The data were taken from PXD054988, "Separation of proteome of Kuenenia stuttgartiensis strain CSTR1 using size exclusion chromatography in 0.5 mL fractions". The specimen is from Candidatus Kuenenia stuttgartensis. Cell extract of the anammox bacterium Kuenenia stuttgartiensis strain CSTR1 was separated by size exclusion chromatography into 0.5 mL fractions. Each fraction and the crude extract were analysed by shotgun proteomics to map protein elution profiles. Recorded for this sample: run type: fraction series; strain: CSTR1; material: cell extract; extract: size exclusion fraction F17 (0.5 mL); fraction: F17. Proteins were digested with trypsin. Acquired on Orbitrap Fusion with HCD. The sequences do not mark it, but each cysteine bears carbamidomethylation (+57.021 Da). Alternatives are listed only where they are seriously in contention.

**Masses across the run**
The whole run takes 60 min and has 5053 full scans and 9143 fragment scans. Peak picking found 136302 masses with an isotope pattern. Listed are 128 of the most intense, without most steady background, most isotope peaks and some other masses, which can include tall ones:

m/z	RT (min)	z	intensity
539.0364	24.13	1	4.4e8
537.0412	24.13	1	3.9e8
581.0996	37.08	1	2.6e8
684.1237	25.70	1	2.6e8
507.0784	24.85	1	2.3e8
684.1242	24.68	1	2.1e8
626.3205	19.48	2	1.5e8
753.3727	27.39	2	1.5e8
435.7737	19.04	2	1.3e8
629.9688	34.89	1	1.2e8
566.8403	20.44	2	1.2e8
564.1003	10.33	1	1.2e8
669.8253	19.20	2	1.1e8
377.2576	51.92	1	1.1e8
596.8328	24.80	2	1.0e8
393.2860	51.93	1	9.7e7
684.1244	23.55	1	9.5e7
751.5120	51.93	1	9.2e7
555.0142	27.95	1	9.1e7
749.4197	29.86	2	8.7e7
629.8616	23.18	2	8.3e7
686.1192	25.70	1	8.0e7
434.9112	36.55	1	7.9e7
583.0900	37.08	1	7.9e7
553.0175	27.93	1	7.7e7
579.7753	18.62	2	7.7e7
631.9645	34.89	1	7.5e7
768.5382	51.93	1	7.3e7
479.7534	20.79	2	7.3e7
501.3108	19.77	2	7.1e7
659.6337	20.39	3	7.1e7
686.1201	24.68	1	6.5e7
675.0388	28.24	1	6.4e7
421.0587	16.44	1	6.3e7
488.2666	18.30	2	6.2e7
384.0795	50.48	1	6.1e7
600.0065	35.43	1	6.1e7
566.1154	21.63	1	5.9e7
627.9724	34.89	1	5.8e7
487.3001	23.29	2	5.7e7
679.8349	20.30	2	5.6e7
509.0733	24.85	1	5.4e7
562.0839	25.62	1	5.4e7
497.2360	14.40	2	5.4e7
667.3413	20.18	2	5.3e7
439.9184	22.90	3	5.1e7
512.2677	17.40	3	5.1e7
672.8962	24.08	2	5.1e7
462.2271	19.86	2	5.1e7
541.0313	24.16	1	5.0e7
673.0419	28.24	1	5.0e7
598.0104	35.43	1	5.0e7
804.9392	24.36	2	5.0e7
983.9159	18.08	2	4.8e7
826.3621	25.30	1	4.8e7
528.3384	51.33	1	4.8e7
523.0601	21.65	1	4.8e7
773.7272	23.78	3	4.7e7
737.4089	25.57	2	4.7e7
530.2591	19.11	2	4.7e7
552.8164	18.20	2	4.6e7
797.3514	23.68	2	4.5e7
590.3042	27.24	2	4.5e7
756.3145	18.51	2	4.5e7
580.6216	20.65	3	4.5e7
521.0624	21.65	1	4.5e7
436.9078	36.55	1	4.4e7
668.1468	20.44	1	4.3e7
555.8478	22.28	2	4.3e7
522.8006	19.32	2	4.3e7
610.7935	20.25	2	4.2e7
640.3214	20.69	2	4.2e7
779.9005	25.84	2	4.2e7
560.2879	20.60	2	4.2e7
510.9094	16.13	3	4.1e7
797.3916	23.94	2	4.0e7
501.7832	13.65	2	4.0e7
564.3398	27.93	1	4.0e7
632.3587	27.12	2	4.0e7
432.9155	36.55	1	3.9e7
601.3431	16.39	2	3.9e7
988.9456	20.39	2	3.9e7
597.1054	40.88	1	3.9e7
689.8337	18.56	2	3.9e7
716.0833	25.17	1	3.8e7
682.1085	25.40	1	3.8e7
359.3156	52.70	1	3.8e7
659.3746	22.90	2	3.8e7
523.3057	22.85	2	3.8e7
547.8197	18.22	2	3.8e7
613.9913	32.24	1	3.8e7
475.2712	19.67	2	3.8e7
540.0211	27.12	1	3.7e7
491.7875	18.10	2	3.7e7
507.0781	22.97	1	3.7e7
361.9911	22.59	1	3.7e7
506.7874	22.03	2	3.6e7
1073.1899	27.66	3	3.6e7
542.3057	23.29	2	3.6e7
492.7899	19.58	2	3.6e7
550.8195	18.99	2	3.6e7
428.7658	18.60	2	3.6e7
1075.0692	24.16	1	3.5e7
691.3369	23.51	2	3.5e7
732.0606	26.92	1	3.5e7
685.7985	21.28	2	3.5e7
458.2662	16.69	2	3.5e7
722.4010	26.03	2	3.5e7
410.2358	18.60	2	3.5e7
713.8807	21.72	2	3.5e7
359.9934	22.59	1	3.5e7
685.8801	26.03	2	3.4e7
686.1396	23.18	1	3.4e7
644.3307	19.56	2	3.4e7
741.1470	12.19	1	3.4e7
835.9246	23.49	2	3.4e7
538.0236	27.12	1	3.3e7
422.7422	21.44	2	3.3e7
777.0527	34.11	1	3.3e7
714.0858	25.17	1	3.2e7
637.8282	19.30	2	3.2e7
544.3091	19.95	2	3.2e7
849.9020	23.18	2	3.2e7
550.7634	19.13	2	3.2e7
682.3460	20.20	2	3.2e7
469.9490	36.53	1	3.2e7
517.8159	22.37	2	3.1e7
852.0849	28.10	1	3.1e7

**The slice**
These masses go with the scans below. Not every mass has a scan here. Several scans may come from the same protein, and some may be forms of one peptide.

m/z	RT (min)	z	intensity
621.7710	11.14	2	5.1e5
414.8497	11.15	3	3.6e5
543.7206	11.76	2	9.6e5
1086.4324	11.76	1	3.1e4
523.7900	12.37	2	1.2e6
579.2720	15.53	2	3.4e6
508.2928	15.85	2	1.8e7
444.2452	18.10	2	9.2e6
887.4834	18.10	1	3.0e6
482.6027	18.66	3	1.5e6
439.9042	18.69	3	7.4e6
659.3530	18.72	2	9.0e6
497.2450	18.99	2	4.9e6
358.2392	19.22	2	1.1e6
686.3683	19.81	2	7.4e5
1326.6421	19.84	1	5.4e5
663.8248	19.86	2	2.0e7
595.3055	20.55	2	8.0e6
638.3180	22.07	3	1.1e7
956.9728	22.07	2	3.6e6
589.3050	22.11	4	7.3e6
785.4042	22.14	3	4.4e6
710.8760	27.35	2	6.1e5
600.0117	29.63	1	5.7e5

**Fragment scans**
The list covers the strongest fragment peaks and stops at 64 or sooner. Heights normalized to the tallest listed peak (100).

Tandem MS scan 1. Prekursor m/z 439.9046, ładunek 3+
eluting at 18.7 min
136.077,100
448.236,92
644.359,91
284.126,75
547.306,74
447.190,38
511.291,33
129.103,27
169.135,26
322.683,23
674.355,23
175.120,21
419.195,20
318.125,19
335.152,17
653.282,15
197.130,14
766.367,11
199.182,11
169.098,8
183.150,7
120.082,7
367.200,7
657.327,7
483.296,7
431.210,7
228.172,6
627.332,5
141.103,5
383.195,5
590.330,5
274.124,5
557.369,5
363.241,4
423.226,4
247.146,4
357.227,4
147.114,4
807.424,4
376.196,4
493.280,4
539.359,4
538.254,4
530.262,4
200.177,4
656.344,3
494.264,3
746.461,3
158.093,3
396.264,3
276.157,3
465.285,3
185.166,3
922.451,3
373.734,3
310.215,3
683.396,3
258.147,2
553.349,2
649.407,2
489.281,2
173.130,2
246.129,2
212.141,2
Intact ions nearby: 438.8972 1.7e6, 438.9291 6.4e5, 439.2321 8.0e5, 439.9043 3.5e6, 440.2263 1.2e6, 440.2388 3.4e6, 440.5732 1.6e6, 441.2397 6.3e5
Proposed peptides: {"KVPADYPVICR": "almost certain, 99%"}
Protein: Similar to NADH oxidase (kustd1906, Q1PZY3, Kuenenia stuttgartiensis)
Fragment matches: [(136.077, "immonium Y"), (448.236, "y(3)"), (644.359, "y(5)"), (284.126, "internal PAD"), (547.306, "y(4)"), (447.190, "internal PADY"), (511.291, "b(5)"), (169.135, "internal VP-CO"), (322.683, "y(5)++"), (674.355, "b(6)"), (175.120, "y(1)"), (318.125, "y(2)-NH3"), (335.152, "y(2)"), (197.130, "internal VP"), (169.098, "internal PA"), (657.327, "b(6)-NH3"), (483.296, "a(5)"), (431.210, "y(3)-NH3"), (228.172, "b(2)"), (627.332, "y(5)-NH3"), (141.103, "internal PA-CO"), (383.195, "internal VPAD"), (274.124, "internal IC"), (247.146, "b(5)-H2O++"), (807.424, "y(6)"), (493.280, "b(5)-H2O"), (200.177, "a(2)"), (656.344, "b(6)-H2O"), (494.264, "b(5)-NH3"), (158.093, "y(1)-NH3"), (396.264, "b(4)"), (922.451, "y(7)"), (310.215, "internal PVI"), (246.129, "internal IC-CO")]

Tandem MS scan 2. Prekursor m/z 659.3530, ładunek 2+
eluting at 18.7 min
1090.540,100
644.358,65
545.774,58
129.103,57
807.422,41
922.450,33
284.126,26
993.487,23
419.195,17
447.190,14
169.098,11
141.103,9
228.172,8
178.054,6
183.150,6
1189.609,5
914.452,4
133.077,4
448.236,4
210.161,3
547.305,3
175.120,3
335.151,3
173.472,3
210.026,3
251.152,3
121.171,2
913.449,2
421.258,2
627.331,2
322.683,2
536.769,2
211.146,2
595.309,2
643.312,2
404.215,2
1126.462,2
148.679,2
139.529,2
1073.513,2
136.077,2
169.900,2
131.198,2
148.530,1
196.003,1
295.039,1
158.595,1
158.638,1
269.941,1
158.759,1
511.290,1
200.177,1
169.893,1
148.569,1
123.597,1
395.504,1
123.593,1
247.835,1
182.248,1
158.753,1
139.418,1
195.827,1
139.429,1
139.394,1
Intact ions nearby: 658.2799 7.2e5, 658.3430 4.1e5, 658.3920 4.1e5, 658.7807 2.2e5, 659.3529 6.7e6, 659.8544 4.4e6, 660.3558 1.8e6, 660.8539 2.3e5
The same neutral mass as scan 1, at another charge and at about the same time. Recurring here: scan 1's y(1), y(2), y(3), y(4), y(5), y(5)++, y(6) and y(7).
Proposed peptides: {"KVPADYPVICR": "almost certain, 99%"}
Protein: Similar to NADH oxidase (kustd1906, Q1PZY3, Kuenenia stuttgartiensis)
Fragment matches: [(1090.540, "y(9)"), (644.358, "y(5)"), (545.774, "y(9)++"), (807.422, "y(6)"), (922.450, "y(7)"), (284.126, "internal PAD"), (993.487, "y(8)"), (447.190, "internal PADY"), (169.098, "internal PA"), (141.103, "internal PA-CO"), (228.172, "b(2)"), (1189.609, "y(10)"), (448.236, "y(3)"), (210.161, "b(2)-H2O"), (547.305, "y(4)"), (175.120, "y(1)"), (335.151, "y(2)"), (627.331, "y(5)-NH3"), (322.683, "y(5)++"), (536.769, "y(9)-H2O++"), (211.146, "b(2)-NH3"), (595.309, "y(10)++"), (643.312, "internal PADYPV"), (404.215, "y(6)++"), (1073.513, "y(9)-NH3"), (136.077, "immonium Y"), (511.290, "b(5)"), (200.177, "a(2)")]

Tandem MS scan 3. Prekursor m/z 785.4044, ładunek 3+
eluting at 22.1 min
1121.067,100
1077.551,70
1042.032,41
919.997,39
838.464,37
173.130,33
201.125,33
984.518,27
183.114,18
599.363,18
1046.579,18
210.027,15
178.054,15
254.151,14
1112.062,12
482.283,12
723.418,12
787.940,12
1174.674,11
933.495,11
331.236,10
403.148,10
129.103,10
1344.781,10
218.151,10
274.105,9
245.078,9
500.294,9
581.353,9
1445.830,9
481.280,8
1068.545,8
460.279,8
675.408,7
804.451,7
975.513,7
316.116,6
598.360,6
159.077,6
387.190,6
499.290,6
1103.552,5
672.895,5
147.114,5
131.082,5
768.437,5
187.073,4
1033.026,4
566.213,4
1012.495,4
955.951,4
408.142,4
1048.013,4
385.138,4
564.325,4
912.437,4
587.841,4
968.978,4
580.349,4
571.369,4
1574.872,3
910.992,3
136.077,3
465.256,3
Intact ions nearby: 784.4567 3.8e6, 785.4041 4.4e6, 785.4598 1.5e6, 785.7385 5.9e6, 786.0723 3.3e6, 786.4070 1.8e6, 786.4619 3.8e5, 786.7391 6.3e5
Proposed peptides: {"ISADEYTETGLKLEESKEIAK": "almost certain, 99%"}
Protein: Similar to NADH oxidase (kustd1906, Q1PZY3, Kuenenia stuttgartiensis)
Fragment matches: [(1121.067, "y(20)++"), (1077.551, "y(19)++"), (1042.032, "y(18)++"), (919.997, "y(16)++"), (838.464, "y(15)++"), (173.130, "a(2)"), (201.125, "b(2)"), (984.518, "y(17)++"), (183.114, "b(2)-H2O"), (1046.579, "y(9)"), (254.151, "b(3)-H2O"), (1112.062, "y(20)-H2O++"), (723.418, "y(13)++"), (787.940, "y(14)++"), (1174.674, "y(10)"), (933.495, "y(8)"), (331.236, "y(3)"), (403.148, "internal SADE"), (129.103, "y(1)-H2O"), (1344.781, "y(12)"), (218.151, "y(2)"), (274.105, "internal SAD"), (245.078, "internal DE"), (1445.830, "y(13)"), (1068.545, "y(19)-H2O++"), (460.279, "y(4)"), (675.408, "y(6)"), (804.451, "y(7)"), (975.513, "y(17)-H2O++"), (316.116, "internal ADE"), (159.077, "internal SA"), (387.190, "b(4)"), (672.895, "y(12)++"), (147.114, "y(1)"), (131.082, "internal SA-CO"), (187.073, "internal AD"), (1033.026, "y(18)-H2O++"), (1012.495, "b(18)++"), (408.142, "internal DEY"), (587.841, "y(10)++"), (1574.872, "y(14)"), (910.992, "y(16)-H2O++"), (136.077, "immonium Y")]

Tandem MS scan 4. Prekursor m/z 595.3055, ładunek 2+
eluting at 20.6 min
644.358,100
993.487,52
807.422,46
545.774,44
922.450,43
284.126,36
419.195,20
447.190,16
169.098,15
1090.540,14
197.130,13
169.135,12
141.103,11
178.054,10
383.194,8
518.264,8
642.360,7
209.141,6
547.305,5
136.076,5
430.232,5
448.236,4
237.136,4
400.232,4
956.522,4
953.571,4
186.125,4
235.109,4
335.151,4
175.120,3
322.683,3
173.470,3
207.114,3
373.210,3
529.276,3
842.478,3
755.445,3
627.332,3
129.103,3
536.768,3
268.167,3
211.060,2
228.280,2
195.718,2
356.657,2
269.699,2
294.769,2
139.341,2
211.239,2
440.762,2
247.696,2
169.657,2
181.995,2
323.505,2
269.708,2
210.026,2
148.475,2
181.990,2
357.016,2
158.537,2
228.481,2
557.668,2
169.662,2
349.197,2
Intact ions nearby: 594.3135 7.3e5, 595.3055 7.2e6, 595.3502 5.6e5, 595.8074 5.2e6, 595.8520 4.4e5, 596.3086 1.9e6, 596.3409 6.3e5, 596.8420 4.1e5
Relative to scan 2, this peptide measures about 128.09 Da lighter. Recurring here: that scan's y(4), y(5), y(5)++, y(6), y(7), y(8), y(9) and y(9)++. Shifted by that mass: that scan's b(5) to 383.194 (b(4) here).
Proposed peptides: {"VPADYPVICR": "almost certain, 99%"}
Protein: Similar to NADH oxidase (kustd1906, Q1PZY3, Kuenenia stuttgartiensis)
Fragment matches: [(644.358, "y(5)"), (993.487, "y(8)"), (807.422, "y(6)"), (545.774, "y(9)++"), (922.450, "y(7)"), (284.126, "internal PAD"), (447.190, "internal PADY"), (169.098, "internal PA"), (1090.540, "y(9)"), (197.130, "b(2)"), (169.135, "a(2)"), (141.103, "internal PA-CO"), (383.194, "b(4)"), (547.305, "y(4)"), (136.076, "immonium Y"), (448.236, "y(3)"), (335.151, "y(2)"), (175.120, "y(1)"), (322.683, "y(5)++"), (627.332, "y(5)-NH3"), (536.768, "y(9)-H2O++"), (268.167, "b(3)")]
Another precursor seems to contribute: AYNSLLEPQR, 2+, precursor 595.81. Ions: b(2) 235.109, y(3) 400.232, y(4) 529.276, y(5) 642.360, y(6) 755.445, y(7) 842.478, y(8) 956.522

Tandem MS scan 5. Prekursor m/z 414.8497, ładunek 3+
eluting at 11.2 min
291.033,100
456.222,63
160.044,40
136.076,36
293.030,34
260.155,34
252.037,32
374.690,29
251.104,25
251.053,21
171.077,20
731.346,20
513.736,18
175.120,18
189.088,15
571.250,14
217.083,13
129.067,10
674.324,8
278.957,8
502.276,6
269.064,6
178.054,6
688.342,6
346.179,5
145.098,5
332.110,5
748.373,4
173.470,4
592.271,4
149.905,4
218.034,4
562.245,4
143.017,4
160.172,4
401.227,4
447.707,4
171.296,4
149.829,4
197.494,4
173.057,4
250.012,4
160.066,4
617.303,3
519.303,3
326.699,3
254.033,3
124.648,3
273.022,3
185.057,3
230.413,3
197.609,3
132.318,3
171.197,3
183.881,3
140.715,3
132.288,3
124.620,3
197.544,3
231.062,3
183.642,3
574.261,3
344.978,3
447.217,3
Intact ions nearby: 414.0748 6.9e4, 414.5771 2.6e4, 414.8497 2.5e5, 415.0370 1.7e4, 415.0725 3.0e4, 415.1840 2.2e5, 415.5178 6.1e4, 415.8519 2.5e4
Proposed peptides: {"TDDYGGDTSRR": "almost certain, 99%"}
Protein: Similar to NADH oxidase (kustd1906, Q1PZY3, Kuenenia stuttgartiensis)
Fragment matches: [(456.222, "y(8)++"), (136.076, "immonium Y"), (260.155, "y(4)++"), (374.690, "y(7)++"), (731.346, "y(7)-NH3"), (513.736, "y(9)++"), (175.120, "y(1)"), (189.088, "a(2)"), (571.250, "y(10)++"), (217.083, "b(2)"), (674.324, "y(6)-NH3"), (502.276, "y(4)-NH3"), (346.179, "y(6)++"), (332.110, "b(3)"), (748.373, "y(7)"), (562.245, "y(10)-H2O++"), (401.227, "y(3)-NH3"), (447.707, "y(8)-NH3++"), (173.057, "internal GD"), (617.303, "y(5)-NH3"), (519.303, "y(4)"), (231.062, "internal DD"), (447.217, "y(8)-H2O++")]

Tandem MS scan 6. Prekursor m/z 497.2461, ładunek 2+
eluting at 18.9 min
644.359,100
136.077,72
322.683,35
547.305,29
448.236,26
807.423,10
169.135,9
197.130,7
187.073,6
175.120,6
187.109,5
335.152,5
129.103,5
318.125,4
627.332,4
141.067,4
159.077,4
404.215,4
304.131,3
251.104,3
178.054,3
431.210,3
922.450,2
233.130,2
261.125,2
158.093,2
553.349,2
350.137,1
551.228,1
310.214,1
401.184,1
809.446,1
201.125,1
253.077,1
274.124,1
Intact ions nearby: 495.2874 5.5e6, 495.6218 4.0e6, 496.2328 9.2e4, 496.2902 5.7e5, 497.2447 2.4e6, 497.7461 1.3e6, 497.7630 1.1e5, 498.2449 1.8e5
Against scan 4, the neutral mass is about 196.12 Da lighter. The peaks in common include scan 4's y(1), y(2), y(3), y(4), y(5), y(5)++, y(6) and y(7). Moved by the same mass: that scan's b(4) to 187.073 (b(2) here).
Proposed peptides: {"ADYPVICR": "almost certain, 99%"}
Protein: Similar to NADH oxidase (kustd1906, Q1PZY3, Kuenenia stuttgartiensis)
Fragment matches: [(644.359, "y(5)"), (136.077, "immonium Y"), (322.683, "y(5)++"), (547.305, "y(4)"), (448.236, "y(3)"), (807.423, "y(6)"), (169.135, "internal PV-CO"), (197.130, "internal PV"), (187.073, "b(2)"), (175.120, "y(1)"), (335.152, "y(2)"), (318.125, "y(2)-NH3"), (627.332, "y(5)-NH3"), (159.077, "a(2)"), (404.215, "y(6)++"), (431.210, "y(3)-NH3"), (922.450, "y(7)"), (233.130, "internal YP-CO"), (261.125, "internal YP"), (158.093, "y(1)-NH3"), (350.137, "b(3)"), (310.214, "internal PVI"), (274.124, "internal IC")]

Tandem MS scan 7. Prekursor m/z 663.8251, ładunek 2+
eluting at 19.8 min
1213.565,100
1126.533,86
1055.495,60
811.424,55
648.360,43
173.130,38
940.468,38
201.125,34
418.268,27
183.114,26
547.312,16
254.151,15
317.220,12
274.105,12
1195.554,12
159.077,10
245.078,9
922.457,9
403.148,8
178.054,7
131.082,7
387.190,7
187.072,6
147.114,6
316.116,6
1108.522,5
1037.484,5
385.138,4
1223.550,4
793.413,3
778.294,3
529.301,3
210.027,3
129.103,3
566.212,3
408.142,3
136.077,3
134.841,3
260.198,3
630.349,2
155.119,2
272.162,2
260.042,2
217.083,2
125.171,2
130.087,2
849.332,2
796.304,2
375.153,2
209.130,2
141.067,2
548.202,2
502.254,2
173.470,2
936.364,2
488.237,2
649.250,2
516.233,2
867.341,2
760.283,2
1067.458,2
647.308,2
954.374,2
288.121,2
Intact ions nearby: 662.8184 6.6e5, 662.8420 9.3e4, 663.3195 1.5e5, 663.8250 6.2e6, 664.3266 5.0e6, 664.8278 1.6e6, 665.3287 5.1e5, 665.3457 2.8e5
Against scan 3, the neutral mass is about 1027.56 Da lighter. Recurring here: that scan's b(2), b(4) and y(1). Moved by the same mass: scan 3's y(12) to 317.220 (y(3) here), y(13) to 418.268 (y(4) here), y(14) to 547.312 (y(5) here).
Proposed peptides: {"ISADEYTETGLK": "almost certain, 99%"}
Protein: Similar to NADH oxidase (kustd1906, Q1PZY3, Kuenenia stuttgartiensis)
Fragment matches: [(1213.565, "y(11)"), (1126.533, "y(10)"), (1055.495, "y(9)"), (811.424, "y(7)"), (648.360, "y(6)"), (173.130, "a(2)"), (940.468, "y(8)"), (201.125, "b(2)"), (418.268, "y(4)"), (183.114, "b(2)-H2O"), (547.312, "y(5)"), (254.151, "b(3)-H2O"), (317.220, "y(3)"), (274.105, "internal SAD"), (1195.554, "y(11)-H2O"), (159.077, "internal SA"), (245.078, "internal DE"), (922.457, "y(8)-H2O"), (403.148, "internal SADE"), (131.082, "internal SA-CO"), (387.190, "b(4)"), (187.072, "internal AD"), (147.114, "y(1)"), (316.116, "internal ADE"), (1108.522, "y(10)-H2O"), (1037.484, "y(9)-H2O"), (793.413, "y(7)-H2O"), (529.301, "y(5)-H2O"), (129.103, "y(1)-H2O"), (408.142, "internal DEY"), (136.077, "immonium Y"), (260.198, "y(2)"), (630.349, "y(6)-H2O"), (272.162, "b(3)"), (217.083, "internal DE-CO"), (130.087, "y(1)-NH3"), (141.067, "internal SA-H2O"), (488.237, "a(5)"), (516.233, "b(5)"), (1067.458, "b(10)"), (288.121, "internal ETG")]

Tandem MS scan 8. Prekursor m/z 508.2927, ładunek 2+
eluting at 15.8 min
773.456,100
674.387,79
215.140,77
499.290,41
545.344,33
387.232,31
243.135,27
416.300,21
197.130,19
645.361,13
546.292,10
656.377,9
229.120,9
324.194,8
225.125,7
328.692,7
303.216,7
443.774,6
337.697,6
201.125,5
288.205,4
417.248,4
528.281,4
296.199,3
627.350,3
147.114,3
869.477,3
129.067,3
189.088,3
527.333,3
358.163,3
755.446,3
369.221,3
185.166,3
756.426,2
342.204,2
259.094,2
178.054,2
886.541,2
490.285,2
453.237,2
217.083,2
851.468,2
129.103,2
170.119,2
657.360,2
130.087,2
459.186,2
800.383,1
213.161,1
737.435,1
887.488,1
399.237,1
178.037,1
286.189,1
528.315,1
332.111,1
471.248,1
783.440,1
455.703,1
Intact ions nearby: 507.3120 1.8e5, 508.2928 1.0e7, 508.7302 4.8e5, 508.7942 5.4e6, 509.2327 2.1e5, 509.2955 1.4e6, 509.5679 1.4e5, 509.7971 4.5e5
Proposed peptides: {"EIVEEIRK": "almost certain, 99%"}
Protein: Similar to NADH oxidase (kustd1906, Q1PZY3, Kuenenia stuttgartiensis)
Fragment matches: [(773.456, "y(6)"), (674.387, "y(5)"), (215.140, "a(2)"), (499.290, "precursor-H2O++"), (545.344, "y(4)"), (387.232, "y(6)++"), (243.135, "b(2)"), (416.300, "y(3)"), (656.377, "y(5)-H2O"), (229.120, "internal VE"), (324.194, "b(3)-H2O"), (225.125, "b(2)-H2O"), (328.692, "y(5)-H2O++"), (303.216, "y(2)"), (443.774, "y(7)++"), (337.697, "y(5)++"), (201.125, "internal VE-CO"), (528.281, "internal EEIR"), (147.114, "y(1)"), (869.477, "b(7)"), (527.333, "y(4)-H2O"), (358.163, "internal VEE"), (755.446, "y(6)-H2O"), (185.166, "internal IV-CO"), (756.426, "y(6)-NH3"), (342.204, "b(3)"), (259.094, "internal EE"), (886.541, "y(7)"), (453.237, "b(4)-H2O"), (851.468, "b(7)-H2O"), (129.103, "y(1)-H2O"), (657.360, "y(5)-NH3"), (130.087, "y(1)-NH3"), (213.161, "internal IV"), (399.237, "internal EIR"), (286.189, "y(2)-NH3"), (528.315, "y(4)-NH3"), (471.248, "b(4)")]

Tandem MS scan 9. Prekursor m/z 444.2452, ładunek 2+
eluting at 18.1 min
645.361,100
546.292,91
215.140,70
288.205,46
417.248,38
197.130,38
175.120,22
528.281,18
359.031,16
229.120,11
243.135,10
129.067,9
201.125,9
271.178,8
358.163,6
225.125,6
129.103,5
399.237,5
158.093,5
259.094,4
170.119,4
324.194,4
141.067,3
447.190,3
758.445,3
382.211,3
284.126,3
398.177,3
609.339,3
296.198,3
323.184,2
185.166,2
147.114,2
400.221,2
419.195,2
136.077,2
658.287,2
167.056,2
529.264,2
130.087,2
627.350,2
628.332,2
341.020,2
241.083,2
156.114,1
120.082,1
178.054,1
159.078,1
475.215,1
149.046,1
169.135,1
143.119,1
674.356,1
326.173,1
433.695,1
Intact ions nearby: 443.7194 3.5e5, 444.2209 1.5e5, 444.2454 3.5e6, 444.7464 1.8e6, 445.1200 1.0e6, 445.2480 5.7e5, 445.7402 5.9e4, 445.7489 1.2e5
Compared with scan 8, this peptide measures about 128.10 Da lighter. The peaks in common include that scan's b(2). Moved by the same mass: that scan's y(2) to 175.120 (y(1) here), y(3) to 288.205 (y(2) here), y(4) to 417.248 (y(3) here), y(5) to 546.292 (y(4) here), y(6) to 645.361 (y(5) here).
Proposed peptides: {"EIVEEIR": "almost certain, 99%"}
Protein: Similar to NADH oxidase (kustd1906, Q1PZY3, Kuenenia stuttgartiensis)
Fragment matches: [(645.361, "y(5)"), (546.292, "y(4)"), (215.140, "a(2)"), (288.205, "y(2)"), (417.248, "y(3)"), (175.120, "y(1)"), (528.281, "y(4)-H2O"), (229.120, "internal VE"), (243.135, "b(2)"), (201.125, "internal VE-CO"), (271.178, "y(2)-NH3"), (358.163, "internal VEE"), (225.125, "b(2)-H2O"), (399.237, "y(3)-H2O"), (158.093, "y(1)-NH3"), (259.094, "internal EE"), (324.194, "b(3)-H2O"), (758.445, "y(6)"), (323.184, "y(5)++"), (400.221, "y(3)-NH3"), (529.264, "y(4)-NH3"), (627.350, "y(5)-H2O"), (628.332, "y(5)-NH3"), (241.083, "internal EE-H2O")]

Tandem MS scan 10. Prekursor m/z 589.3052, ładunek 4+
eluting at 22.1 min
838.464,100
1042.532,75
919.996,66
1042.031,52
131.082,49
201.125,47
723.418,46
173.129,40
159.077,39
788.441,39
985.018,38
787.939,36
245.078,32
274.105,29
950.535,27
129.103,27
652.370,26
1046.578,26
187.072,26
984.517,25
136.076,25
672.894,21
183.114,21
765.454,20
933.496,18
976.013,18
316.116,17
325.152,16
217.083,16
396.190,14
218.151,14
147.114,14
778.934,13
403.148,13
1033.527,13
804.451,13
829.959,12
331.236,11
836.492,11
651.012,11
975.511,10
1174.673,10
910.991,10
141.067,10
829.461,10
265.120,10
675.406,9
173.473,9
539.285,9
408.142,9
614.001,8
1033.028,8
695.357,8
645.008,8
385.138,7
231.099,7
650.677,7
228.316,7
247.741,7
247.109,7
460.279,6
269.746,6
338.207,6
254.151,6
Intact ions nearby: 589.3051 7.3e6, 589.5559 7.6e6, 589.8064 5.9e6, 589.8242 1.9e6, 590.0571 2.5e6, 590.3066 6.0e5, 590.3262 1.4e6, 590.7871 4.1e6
The same neutral mass as scan 3, at another charge and at about the same time. The peaks in common include that scan's y(10), y(12)++, y(13)++, y(14)++, y(15)++, y(16)++, y(17)++ and y(18)++.
Proposed peptides: {"ISADEYTETGLKLEESKEIAK": "almost certain, 99%"}
Protein: Similar to NADH oxidase (kustd1906, Q1PZY3, Kuenenia stuttgartiensis)
Fragment matches: [(838.464, "y(15)++"), (1042.532, "y(18)++ 13C"), (919.996, "y(16)++"), (1042.031, "y(18)++"), (131.082, "internal SA-CO"), (201.125, "b(2)"), (723.418, "y(13)++"), (173.129, "a(2)"), (159.077, "internal SA"), (788.441, "y(14)++ 13C"), (985.018, "y(17)++ 13C"), (787.939, "y(14)++"), (245.078, "internal DE"), (274.105, "internal SAD"), (129.103, "y(1)-H2O"), (1046.578, "y(9)"), (187.072, "internal AD"), (984.517, "y(17)++"), (136.076, "immonium Y"), (672.894, "y(12)++"), (183.114, "b(2)-H2O"), (933.496, "y(8)"), (976.013, "y(17)-NH3++"), (316.116, "internal ADE"), (217.083, "internal ES"), (218.151, "y(2)"), (147.114, "y(1)"), (778.934, "y(14)-H2O++"), (403.148, "internal SADE"), (1033.527, "y(18)-NH3++"), (804.451, "y(7)"), (829.959, "y(15)-H2O++ 13C"), (331.236, "y(3)"), (975.511, "y(17)-H2O++"), (1174.673, "y(10)"), (910.991, "y(16)-H2O++"), (141.067, "internal SA-H2O"), (829.461, "y(15)-H2O++"), (265.120, "internal YT"), (675.406, "y(6)"), (408.142, "internal DEY"), (1033.028, "y(18)-H2O++"), (231.099, "internal TE"), (247.109, "internal YT-H2O"), (460.279, "y(4)"), (338.207, "y(6)++"), (254.151, "b(3)-H2O")]

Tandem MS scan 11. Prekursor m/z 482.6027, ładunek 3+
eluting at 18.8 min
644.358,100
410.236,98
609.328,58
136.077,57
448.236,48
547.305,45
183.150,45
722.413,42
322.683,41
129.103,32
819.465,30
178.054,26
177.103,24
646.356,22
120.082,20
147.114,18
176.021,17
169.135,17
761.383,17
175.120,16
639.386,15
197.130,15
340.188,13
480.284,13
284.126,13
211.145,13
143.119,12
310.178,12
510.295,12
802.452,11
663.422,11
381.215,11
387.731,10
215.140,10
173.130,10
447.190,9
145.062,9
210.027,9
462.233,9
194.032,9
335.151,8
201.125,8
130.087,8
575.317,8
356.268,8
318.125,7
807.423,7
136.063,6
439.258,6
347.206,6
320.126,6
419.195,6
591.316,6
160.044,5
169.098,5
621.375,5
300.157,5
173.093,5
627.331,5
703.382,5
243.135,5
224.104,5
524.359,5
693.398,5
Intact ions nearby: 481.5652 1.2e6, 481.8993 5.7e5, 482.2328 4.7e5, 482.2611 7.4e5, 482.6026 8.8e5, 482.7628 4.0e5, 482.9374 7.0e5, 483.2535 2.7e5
Compared with scan 1, the neutral mass is about 128.09 Da heavier. The peaks in common include that scan's y(1), y(2), y(3), y(4), y(5), y(5)++ and y(6). Moved by the same mass: that scan's b(2) to 356.268 (b(3) here), b(4) to 524.359 (b(5) here), b(5) to 639.386 (b(6) here), b(6) to 802.452 (b(7) here).
Proposed peptides: {"KKVPADYPVICR": "almost certain, 99%"}
Protein: Similar to NADH oxidase (kustd1906, Q1PZY3, Kuenenia stuttgartiensis)
Fragment matches: [(644.358, "y(5)"), (136.077, "immonium Y"), (448.236, "y(3)"), (547.305, "y(4)"), (322.683, "y(5)++"), (129.103, "b(2)++"), (175.120, "y(1)"), (639.386, "b(6)"), (284.126, "internal PAD"), (802.452, "b(7)"), (447.190, "internal PADY"), (335.151, "y(2)"), (356.268, "b(3)"), (318.125, "y(2)-NH3"), (807.423, "y(6)"), (621.375, "b(6)-H2O"), (627.331, "y(5)-NH3"), (524.359, "b(5)")]

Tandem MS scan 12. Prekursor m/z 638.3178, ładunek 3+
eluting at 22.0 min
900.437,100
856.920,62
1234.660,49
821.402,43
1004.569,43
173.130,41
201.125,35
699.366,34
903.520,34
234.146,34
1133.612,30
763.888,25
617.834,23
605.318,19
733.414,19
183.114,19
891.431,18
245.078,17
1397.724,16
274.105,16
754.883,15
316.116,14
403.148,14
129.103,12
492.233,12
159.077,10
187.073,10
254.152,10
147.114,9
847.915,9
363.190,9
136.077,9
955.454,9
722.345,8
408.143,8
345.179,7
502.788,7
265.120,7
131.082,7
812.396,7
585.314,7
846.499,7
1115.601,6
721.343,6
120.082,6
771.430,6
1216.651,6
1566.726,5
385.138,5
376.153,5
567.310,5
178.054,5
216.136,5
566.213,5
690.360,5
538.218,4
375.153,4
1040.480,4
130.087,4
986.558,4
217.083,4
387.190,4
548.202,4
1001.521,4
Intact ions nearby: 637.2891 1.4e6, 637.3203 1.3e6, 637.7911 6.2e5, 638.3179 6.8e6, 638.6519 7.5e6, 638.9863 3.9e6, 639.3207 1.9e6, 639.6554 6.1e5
Relative to scan 3, this peptide measures about 441.26 Da lighter. Recurring here: that scan's b(2), b(4) and y(1). Shifted by that mass: that scan's y(6) to 234.146 (y(2) here), y(7) to 363.190 (y(3) here), y(8) to 492.233 (y(4) here), y(9) to 605.318 (y(5) here), y(10) to 733.414 (y(6) here).
Proposed peptides: {"ISADEYTETGLKLEESK": "almost certain, 99%"}
Protein: Similar to NADH oxidase (kustd1906, Q1PZY3, Kuenenia stuttgartiensis)
Fragment matches: [(900.437, "y(16)++"), (856.920, "y(15)++"), (1234.660, "y(11)"), (821.402, "y(14)++"), (1004.569, "y(9)"), (173.130, "a(2)"), (201.125, "b(2)"), (699.366, "y(12)++"), (903.520, "y(8)"), (234.146, "y(2)"), (1133.612, "y(10)"), (763.888, "y(13)++"), (617.834, "y(11)++"), (605.318, "y(5)"), (733.414, "y(6)"), (183.114, "b(2)-H2O"), (891.431, "y(16)-H2O++"), (245.078, "internal DE"), (1397.724, "y(12)"), (274.105, "internal SAD"), (754.883, "y(13)-H2O++"), (316.116, "internal ADE"), (403.148, "internal SADE"), (129.103, "y(1)-H2O"), (492.233, "y(4)"), (159.077, "internal SA"), (187.073, "internal AD"), (254.152, "b(3)-H2O"), (147.114, "y(1)"), (847.915, "y(15)-H2O++"), (363.190, "y(3)"), (136.077, "immonium Y"), (408.143, "internal DEY"), (345.179, "y(3)-H2O"), (502.788, "y(9)++"), (265.120, "internal YT"), (131.082, "internal SA-CO"), (812.396, "y(14)-H2O++"), (846.499, "y(7)"), (1115.601, "y(10)-H2O"), (1216.651, "y(11)-H2O"), (567.310, "y(10)++"), (216.136, "y(2)-H2O"), (690.360, "y(12)-H2O++"), (130.087, "y(1)-NH3"), (986.558, "y(9)-H2O"), (217.083, "internal ES"), (387.190, "b(4)")]

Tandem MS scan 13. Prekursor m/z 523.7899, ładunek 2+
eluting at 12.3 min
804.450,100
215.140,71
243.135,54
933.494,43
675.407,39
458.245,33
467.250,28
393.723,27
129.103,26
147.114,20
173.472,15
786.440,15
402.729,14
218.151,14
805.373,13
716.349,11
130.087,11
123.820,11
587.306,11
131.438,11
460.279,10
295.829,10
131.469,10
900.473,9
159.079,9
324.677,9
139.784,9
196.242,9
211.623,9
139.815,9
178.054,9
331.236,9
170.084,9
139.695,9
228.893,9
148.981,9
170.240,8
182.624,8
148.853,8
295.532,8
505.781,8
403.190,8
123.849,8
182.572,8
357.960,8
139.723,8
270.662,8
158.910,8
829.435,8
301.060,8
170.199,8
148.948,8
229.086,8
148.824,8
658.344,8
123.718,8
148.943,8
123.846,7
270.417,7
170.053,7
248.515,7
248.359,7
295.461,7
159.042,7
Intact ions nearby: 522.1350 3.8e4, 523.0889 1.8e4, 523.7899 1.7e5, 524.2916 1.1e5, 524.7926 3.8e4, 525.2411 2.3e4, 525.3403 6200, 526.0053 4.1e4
Against scan 3, this peptide measures about 1307.63 Da lighter. Shared peaks include that scan's y(1), y(2), y(3), y(4), y(6), y(7) and y(8). Moved by the same mass, divided by the ion's charge: scan 3's y(20)++ to 467.250 (y(8)++ here).
Proposed peptides: {"LEESKEIAK": "almost certain, 99%"}
Protein: Similar to NADH oxidase (kustd1906, Q1PZY3, Kuenenia stuttgartiensis)
Fragment matches: [(804.450, "y(7)"), (215.140, "a(2)"), (243.135, "b(2)"), (933.494, "y(8)"), (675.407, "y(6)"), (458.245, "y(8)-H2O++"), (467.250, "y(8)++"), (393.723, "y(7)-H2O++"), (129.103, "y(1)-H2O"), (147.114, "y(1)"), (786.440, "y(7)-H2O"), (402.729, "y(7)++"), (218.151, "y(2)"), (716.349, "b(6)"), (130.087, "y(1)-NH3"), (587.306, "b(5)"), (460.279, "y(4)"), (900.473, "b(8)"), (331.236, "y(3)"), (829.435, "b(7)")]

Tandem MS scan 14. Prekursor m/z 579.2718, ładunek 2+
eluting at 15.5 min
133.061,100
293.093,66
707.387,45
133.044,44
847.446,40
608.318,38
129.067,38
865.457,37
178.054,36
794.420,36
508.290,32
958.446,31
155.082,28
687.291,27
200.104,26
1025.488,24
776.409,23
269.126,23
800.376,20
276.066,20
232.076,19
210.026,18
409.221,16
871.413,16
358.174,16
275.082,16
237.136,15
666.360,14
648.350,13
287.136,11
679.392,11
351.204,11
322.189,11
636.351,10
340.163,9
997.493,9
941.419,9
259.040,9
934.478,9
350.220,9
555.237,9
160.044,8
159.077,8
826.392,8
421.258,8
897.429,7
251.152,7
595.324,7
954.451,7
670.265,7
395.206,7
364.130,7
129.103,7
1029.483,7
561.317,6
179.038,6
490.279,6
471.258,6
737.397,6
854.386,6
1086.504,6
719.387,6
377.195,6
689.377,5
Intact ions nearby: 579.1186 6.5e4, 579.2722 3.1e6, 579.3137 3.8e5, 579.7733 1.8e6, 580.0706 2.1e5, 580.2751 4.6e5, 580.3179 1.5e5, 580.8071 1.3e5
Proposed peptides: {"AGASAIHVSACN": "almost certain, 99%"}
Protein: Similar to NADH oxidase (kustd1906, Q1PZY3, Kuenenia stuttgartiensis)
Fragment matches: [(133.061, "y(1)"), (293.093, "y(2)"), (707.387, "b(8)"), (133.044, "immonium C(cam)"), (847.446, "b(10)-H2O"), (608.318, "b(7)"), (129.067, "b(2)"), (865.457, "b(10)"), (794.420, "b(9)"), (958.446, "y(9)"), (687.291, "y(6)"), (200.104, "b(3)"), (1025.488, "b(11)"), (776.409, "b(9)-H2O"), (269.126, "b(4)-H2O"), (800.376, "y(7)"), (276.066, "y(2)-NH3"), (232.076, "internal AC"), (409.221, "internal SAIH"), (871.413, "y(8)"), (358.174, "b(5)"), (275.082, "y(2)-H2O"), (237.136, "internal HV"), (287.136, "b(4)"), (679.392, "a(8)"), (322.189, "internal AIH"), (340.163, "b(5)-H2O"), (997.493, "a(11)"), (941.419, "y(9)-NH3"), (350.220, "internal IHV"), (159.077, "internal AS"), (421.258, "internal AIHV"), (251.152, "internal IH"), (670.265, "y(6)-NH3"), (395.206, "internal HVSA"), (364.130, "y(3)"), (1029.483, "y(10)"), (471.258, "b(6)"), (854.386, "y(8)-NH3"), (1086.504, "y(11)"), (689.377, "b(8)-H2O")]

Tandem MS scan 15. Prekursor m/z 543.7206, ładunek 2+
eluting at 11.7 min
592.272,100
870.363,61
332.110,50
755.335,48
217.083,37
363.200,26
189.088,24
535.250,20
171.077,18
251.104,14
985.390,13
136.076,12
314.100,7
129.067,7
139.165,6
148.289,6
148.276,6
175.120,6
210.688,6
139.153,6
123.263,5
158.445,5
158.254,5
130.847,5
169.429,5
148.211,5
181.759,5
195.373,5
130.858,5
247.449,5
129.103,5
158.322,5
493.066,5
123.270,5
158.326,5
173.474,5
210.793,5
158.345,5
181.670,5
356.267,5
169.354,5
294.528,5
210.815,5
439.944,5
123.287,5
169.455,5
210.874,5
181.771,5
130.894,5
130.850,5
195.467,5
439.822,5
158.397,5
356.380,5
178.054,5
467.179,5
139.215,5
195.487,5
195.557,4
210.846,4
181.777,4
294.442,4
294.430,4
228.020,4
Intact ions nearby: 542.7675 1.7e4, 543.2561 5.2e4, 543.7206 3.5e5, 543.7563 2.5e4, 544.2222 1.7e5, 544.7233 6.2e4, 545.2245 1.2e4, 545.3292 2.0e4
Against scan 5, this peptide measures about 156.10 Da lighter. Shared peaks include scan 5's b(2), b(3) and y(1). Moved by the same mass: scan 5's y(4) to 363.200 (y(3) here), y(7) to 592.272 (y(6) here).
Proposed peptides: {"TDDYGGDTSR": "almost certain, 99%"}
Protein: Similar to NADH oxidase (kustd1906, Q1PZY3, Kuenenia stuttgartiensis)
Fragment matches: [(592.272, "y(6)"), (870.363, "y(8)"), (332.110, "b(3)"), (755.335, "y(7)"), (217.083, "b(2)"), (363.200, "y(3)"), (189.088, "a(2)"), (535.250, "y(5)"), (985.390, "y(9)"), (136.076, "immonium Y"), (314.100, "b(3)-H2O"), (175.120, "y(1)")]

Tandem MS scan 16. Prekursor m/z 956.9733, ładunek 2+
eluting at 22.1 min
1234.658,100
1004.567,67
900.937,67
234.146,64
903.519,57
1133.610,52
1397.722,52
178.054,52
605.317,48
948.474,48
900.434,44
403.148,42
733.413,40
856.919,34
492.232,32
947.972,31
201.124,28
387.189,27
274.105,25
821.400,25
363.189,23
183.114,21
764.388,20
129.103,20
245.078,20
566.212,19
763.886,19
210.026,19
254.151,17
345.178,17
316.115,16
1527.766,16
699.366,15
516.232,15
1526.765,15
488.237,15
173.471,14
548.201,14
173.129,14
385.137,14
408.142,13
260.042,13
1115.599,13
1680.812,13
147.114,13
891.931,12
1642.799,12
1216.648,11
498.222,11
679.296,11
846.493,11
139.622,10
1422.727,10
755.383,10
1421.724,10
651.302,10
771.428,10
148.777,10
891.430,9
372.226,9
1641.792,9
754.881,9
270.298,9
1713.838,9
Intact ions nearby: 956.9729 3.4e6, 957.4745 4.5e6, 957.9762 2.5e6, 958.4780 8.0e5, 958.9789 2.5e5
The same neutral mass as scan 12, in a different charge state and at about the same time. Recurring here: scan 12's y(10), y(11), y(12), y(12)++, y(13)++, y(14)++, y(15)++ and y(16)++.
Proposed peptides: {"ISADEYTETGLKLEESK": "almost certain, 99%"}
Protein: Similar to NADH oxidase (kustd1906, Q1PZY3, Kuenenia stuttgartiensis)
Fragment matches: [(1234.658, "y(11)"), (1004.567, "y(9)"), (900.937, "y(16)++ 13C"), (234.146, "y(2)"), (903.519, "y(8)"), (1133.610, "y(10)"), (1397.722, "y(12)"), (605.317, "y(5)"), (948.474, "precursor-H2O++ 13C"), (900.434, "y(16)++"), (403.148, "internal SADE"), (733.413, "y(6)"), (856.919, "y(15)++"), (492.232, "y(4)"), (947.972, "precursor-H2O++"), (201.124, "b(2)"), (387.189, "b(4)"), (274.105, "internal SAD"), (821.400, "y(14)++"), (363.189, "y(3)"), (183.114, "b(2)-H2O"), (764.388, "y(13)++ 13C"), (129.103, "y(1)-H2O"), (245.078, "internal DE"), (763.886, "y(13)++"), (254.151, "b(3)-H2O"), (345.178, "y(3)-H2O"), (316.115, "internal ADE"), (1527.766, "y(13) 13C"), (699.366, "y(12)++"), (516.232, "b(5)"), (1526.765, "y(13)"), (488.237, "a(5)"), (173.129, "a(2)"), (408.142, "internal DEY"), (1115.599, "y(10)-H2O"), (147.114, "y(1)"), (891.931, "y(16)-H2O++ 13C"), (1642.799, "y(14) 13C"), (1216.648, "y(11)-H2O"), (498.222, "b(5)-H2O"), (679.296, "b(6)"), (846.493, "y(7)"), (1422.727, "b(13) 13C"), (755.383, "y(13)-H2O++ 13C"), (1421.724, "b(13)"), (651.302, "a(6)"), (891.430, "y(16)-H2O++"), (1641.792, "y(14)"), (754.881, "y(13)-H2O++")]

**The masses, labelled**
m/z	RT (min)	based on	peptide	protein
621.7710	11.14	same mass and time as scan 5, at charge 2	TDDYGGDTSRR	Similar to NADH oxidase (Q1PZY3)
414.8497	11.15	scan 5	TDDYGGDTSRR	Similar to NADH oxidase (Q1PZY3)
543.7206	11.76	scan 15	TDDYGGDTSR	Similar to NADH oxidase (Q1PZY3)
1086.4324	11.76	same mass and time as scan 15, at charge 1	TDDYGGDTSR	Similar to NADH oxidase (Q1PZY3)
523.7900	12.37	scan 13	LEESKEIAK	Similar to NADH oxidase (Q1PZY3)
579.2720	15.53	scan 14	AGASAIHVSACN	Similar to NADH oxidase (Q1PZY3)
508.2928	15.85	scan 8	EIVEEIRK	Similar to NADH oxidase (Q1PZY3)
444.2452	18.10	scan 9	EIVEEIR	Similar to NADH oxidase (Q1PZY3)
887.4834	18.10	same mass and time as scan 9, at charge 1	EIVEEIR	Similar to NADH oxidase (Q1PZY3)
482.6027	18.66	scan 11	KKVPADYPVICR	Similar to NADH oxidase (Q1PZY3)
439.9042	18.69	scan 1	KVPADYPVICR	Similar to NADH oxidase (Q1PZY3)
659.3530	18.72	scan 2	KVPADYPVICR	Similar to NADH oxidase (Q1PZY3)
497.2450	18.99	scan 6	ADYPVICR	Similar to NADH oxidase (Q1PZY3)
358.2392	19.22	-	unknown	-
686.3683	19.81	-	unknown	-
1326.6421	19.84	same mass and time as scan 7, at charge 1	ISADEYTETGLK	Similar to NADH oxidase (Q1PZY3)
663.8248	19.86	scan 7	ISADEYTETGLK	Similar to NADH oxidase (Q1PZY3)
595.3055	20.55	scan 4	VPADYPVICR	Similar to NADH oxidase (Q1PZY3)
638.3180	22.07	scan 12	ISADEYTETGLKLEESK	Similar to NADH oxidase (Q1PZY3)
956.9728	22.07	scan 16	ISADEYTETGLKLEESK	Similar to NADH oxidase (Q1PZY3)
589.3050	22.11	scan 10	ISADEYTETGLKLEESKEIAK	Similar to NADH oxidase (Q1PZY3)
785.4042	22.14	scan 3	ISADEYTETGLKLEESKEIAK	Similar to NADH oxidase (Q1PZY3)
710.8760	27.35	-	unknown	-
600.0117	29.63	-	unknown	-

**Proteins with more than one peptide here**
- Scans 1, 2, 3, 4, 5, 6, 7, 8, 9, 10, 11, 12, 13, 14, 15 and 16: 13 peptides of Similar to NADH oxidase (kustd1906, Q1PZY3, Kuenenia stuttgartiensis). These scans cover residues 205-215, 221-260 and 265-276 of its 659 residues.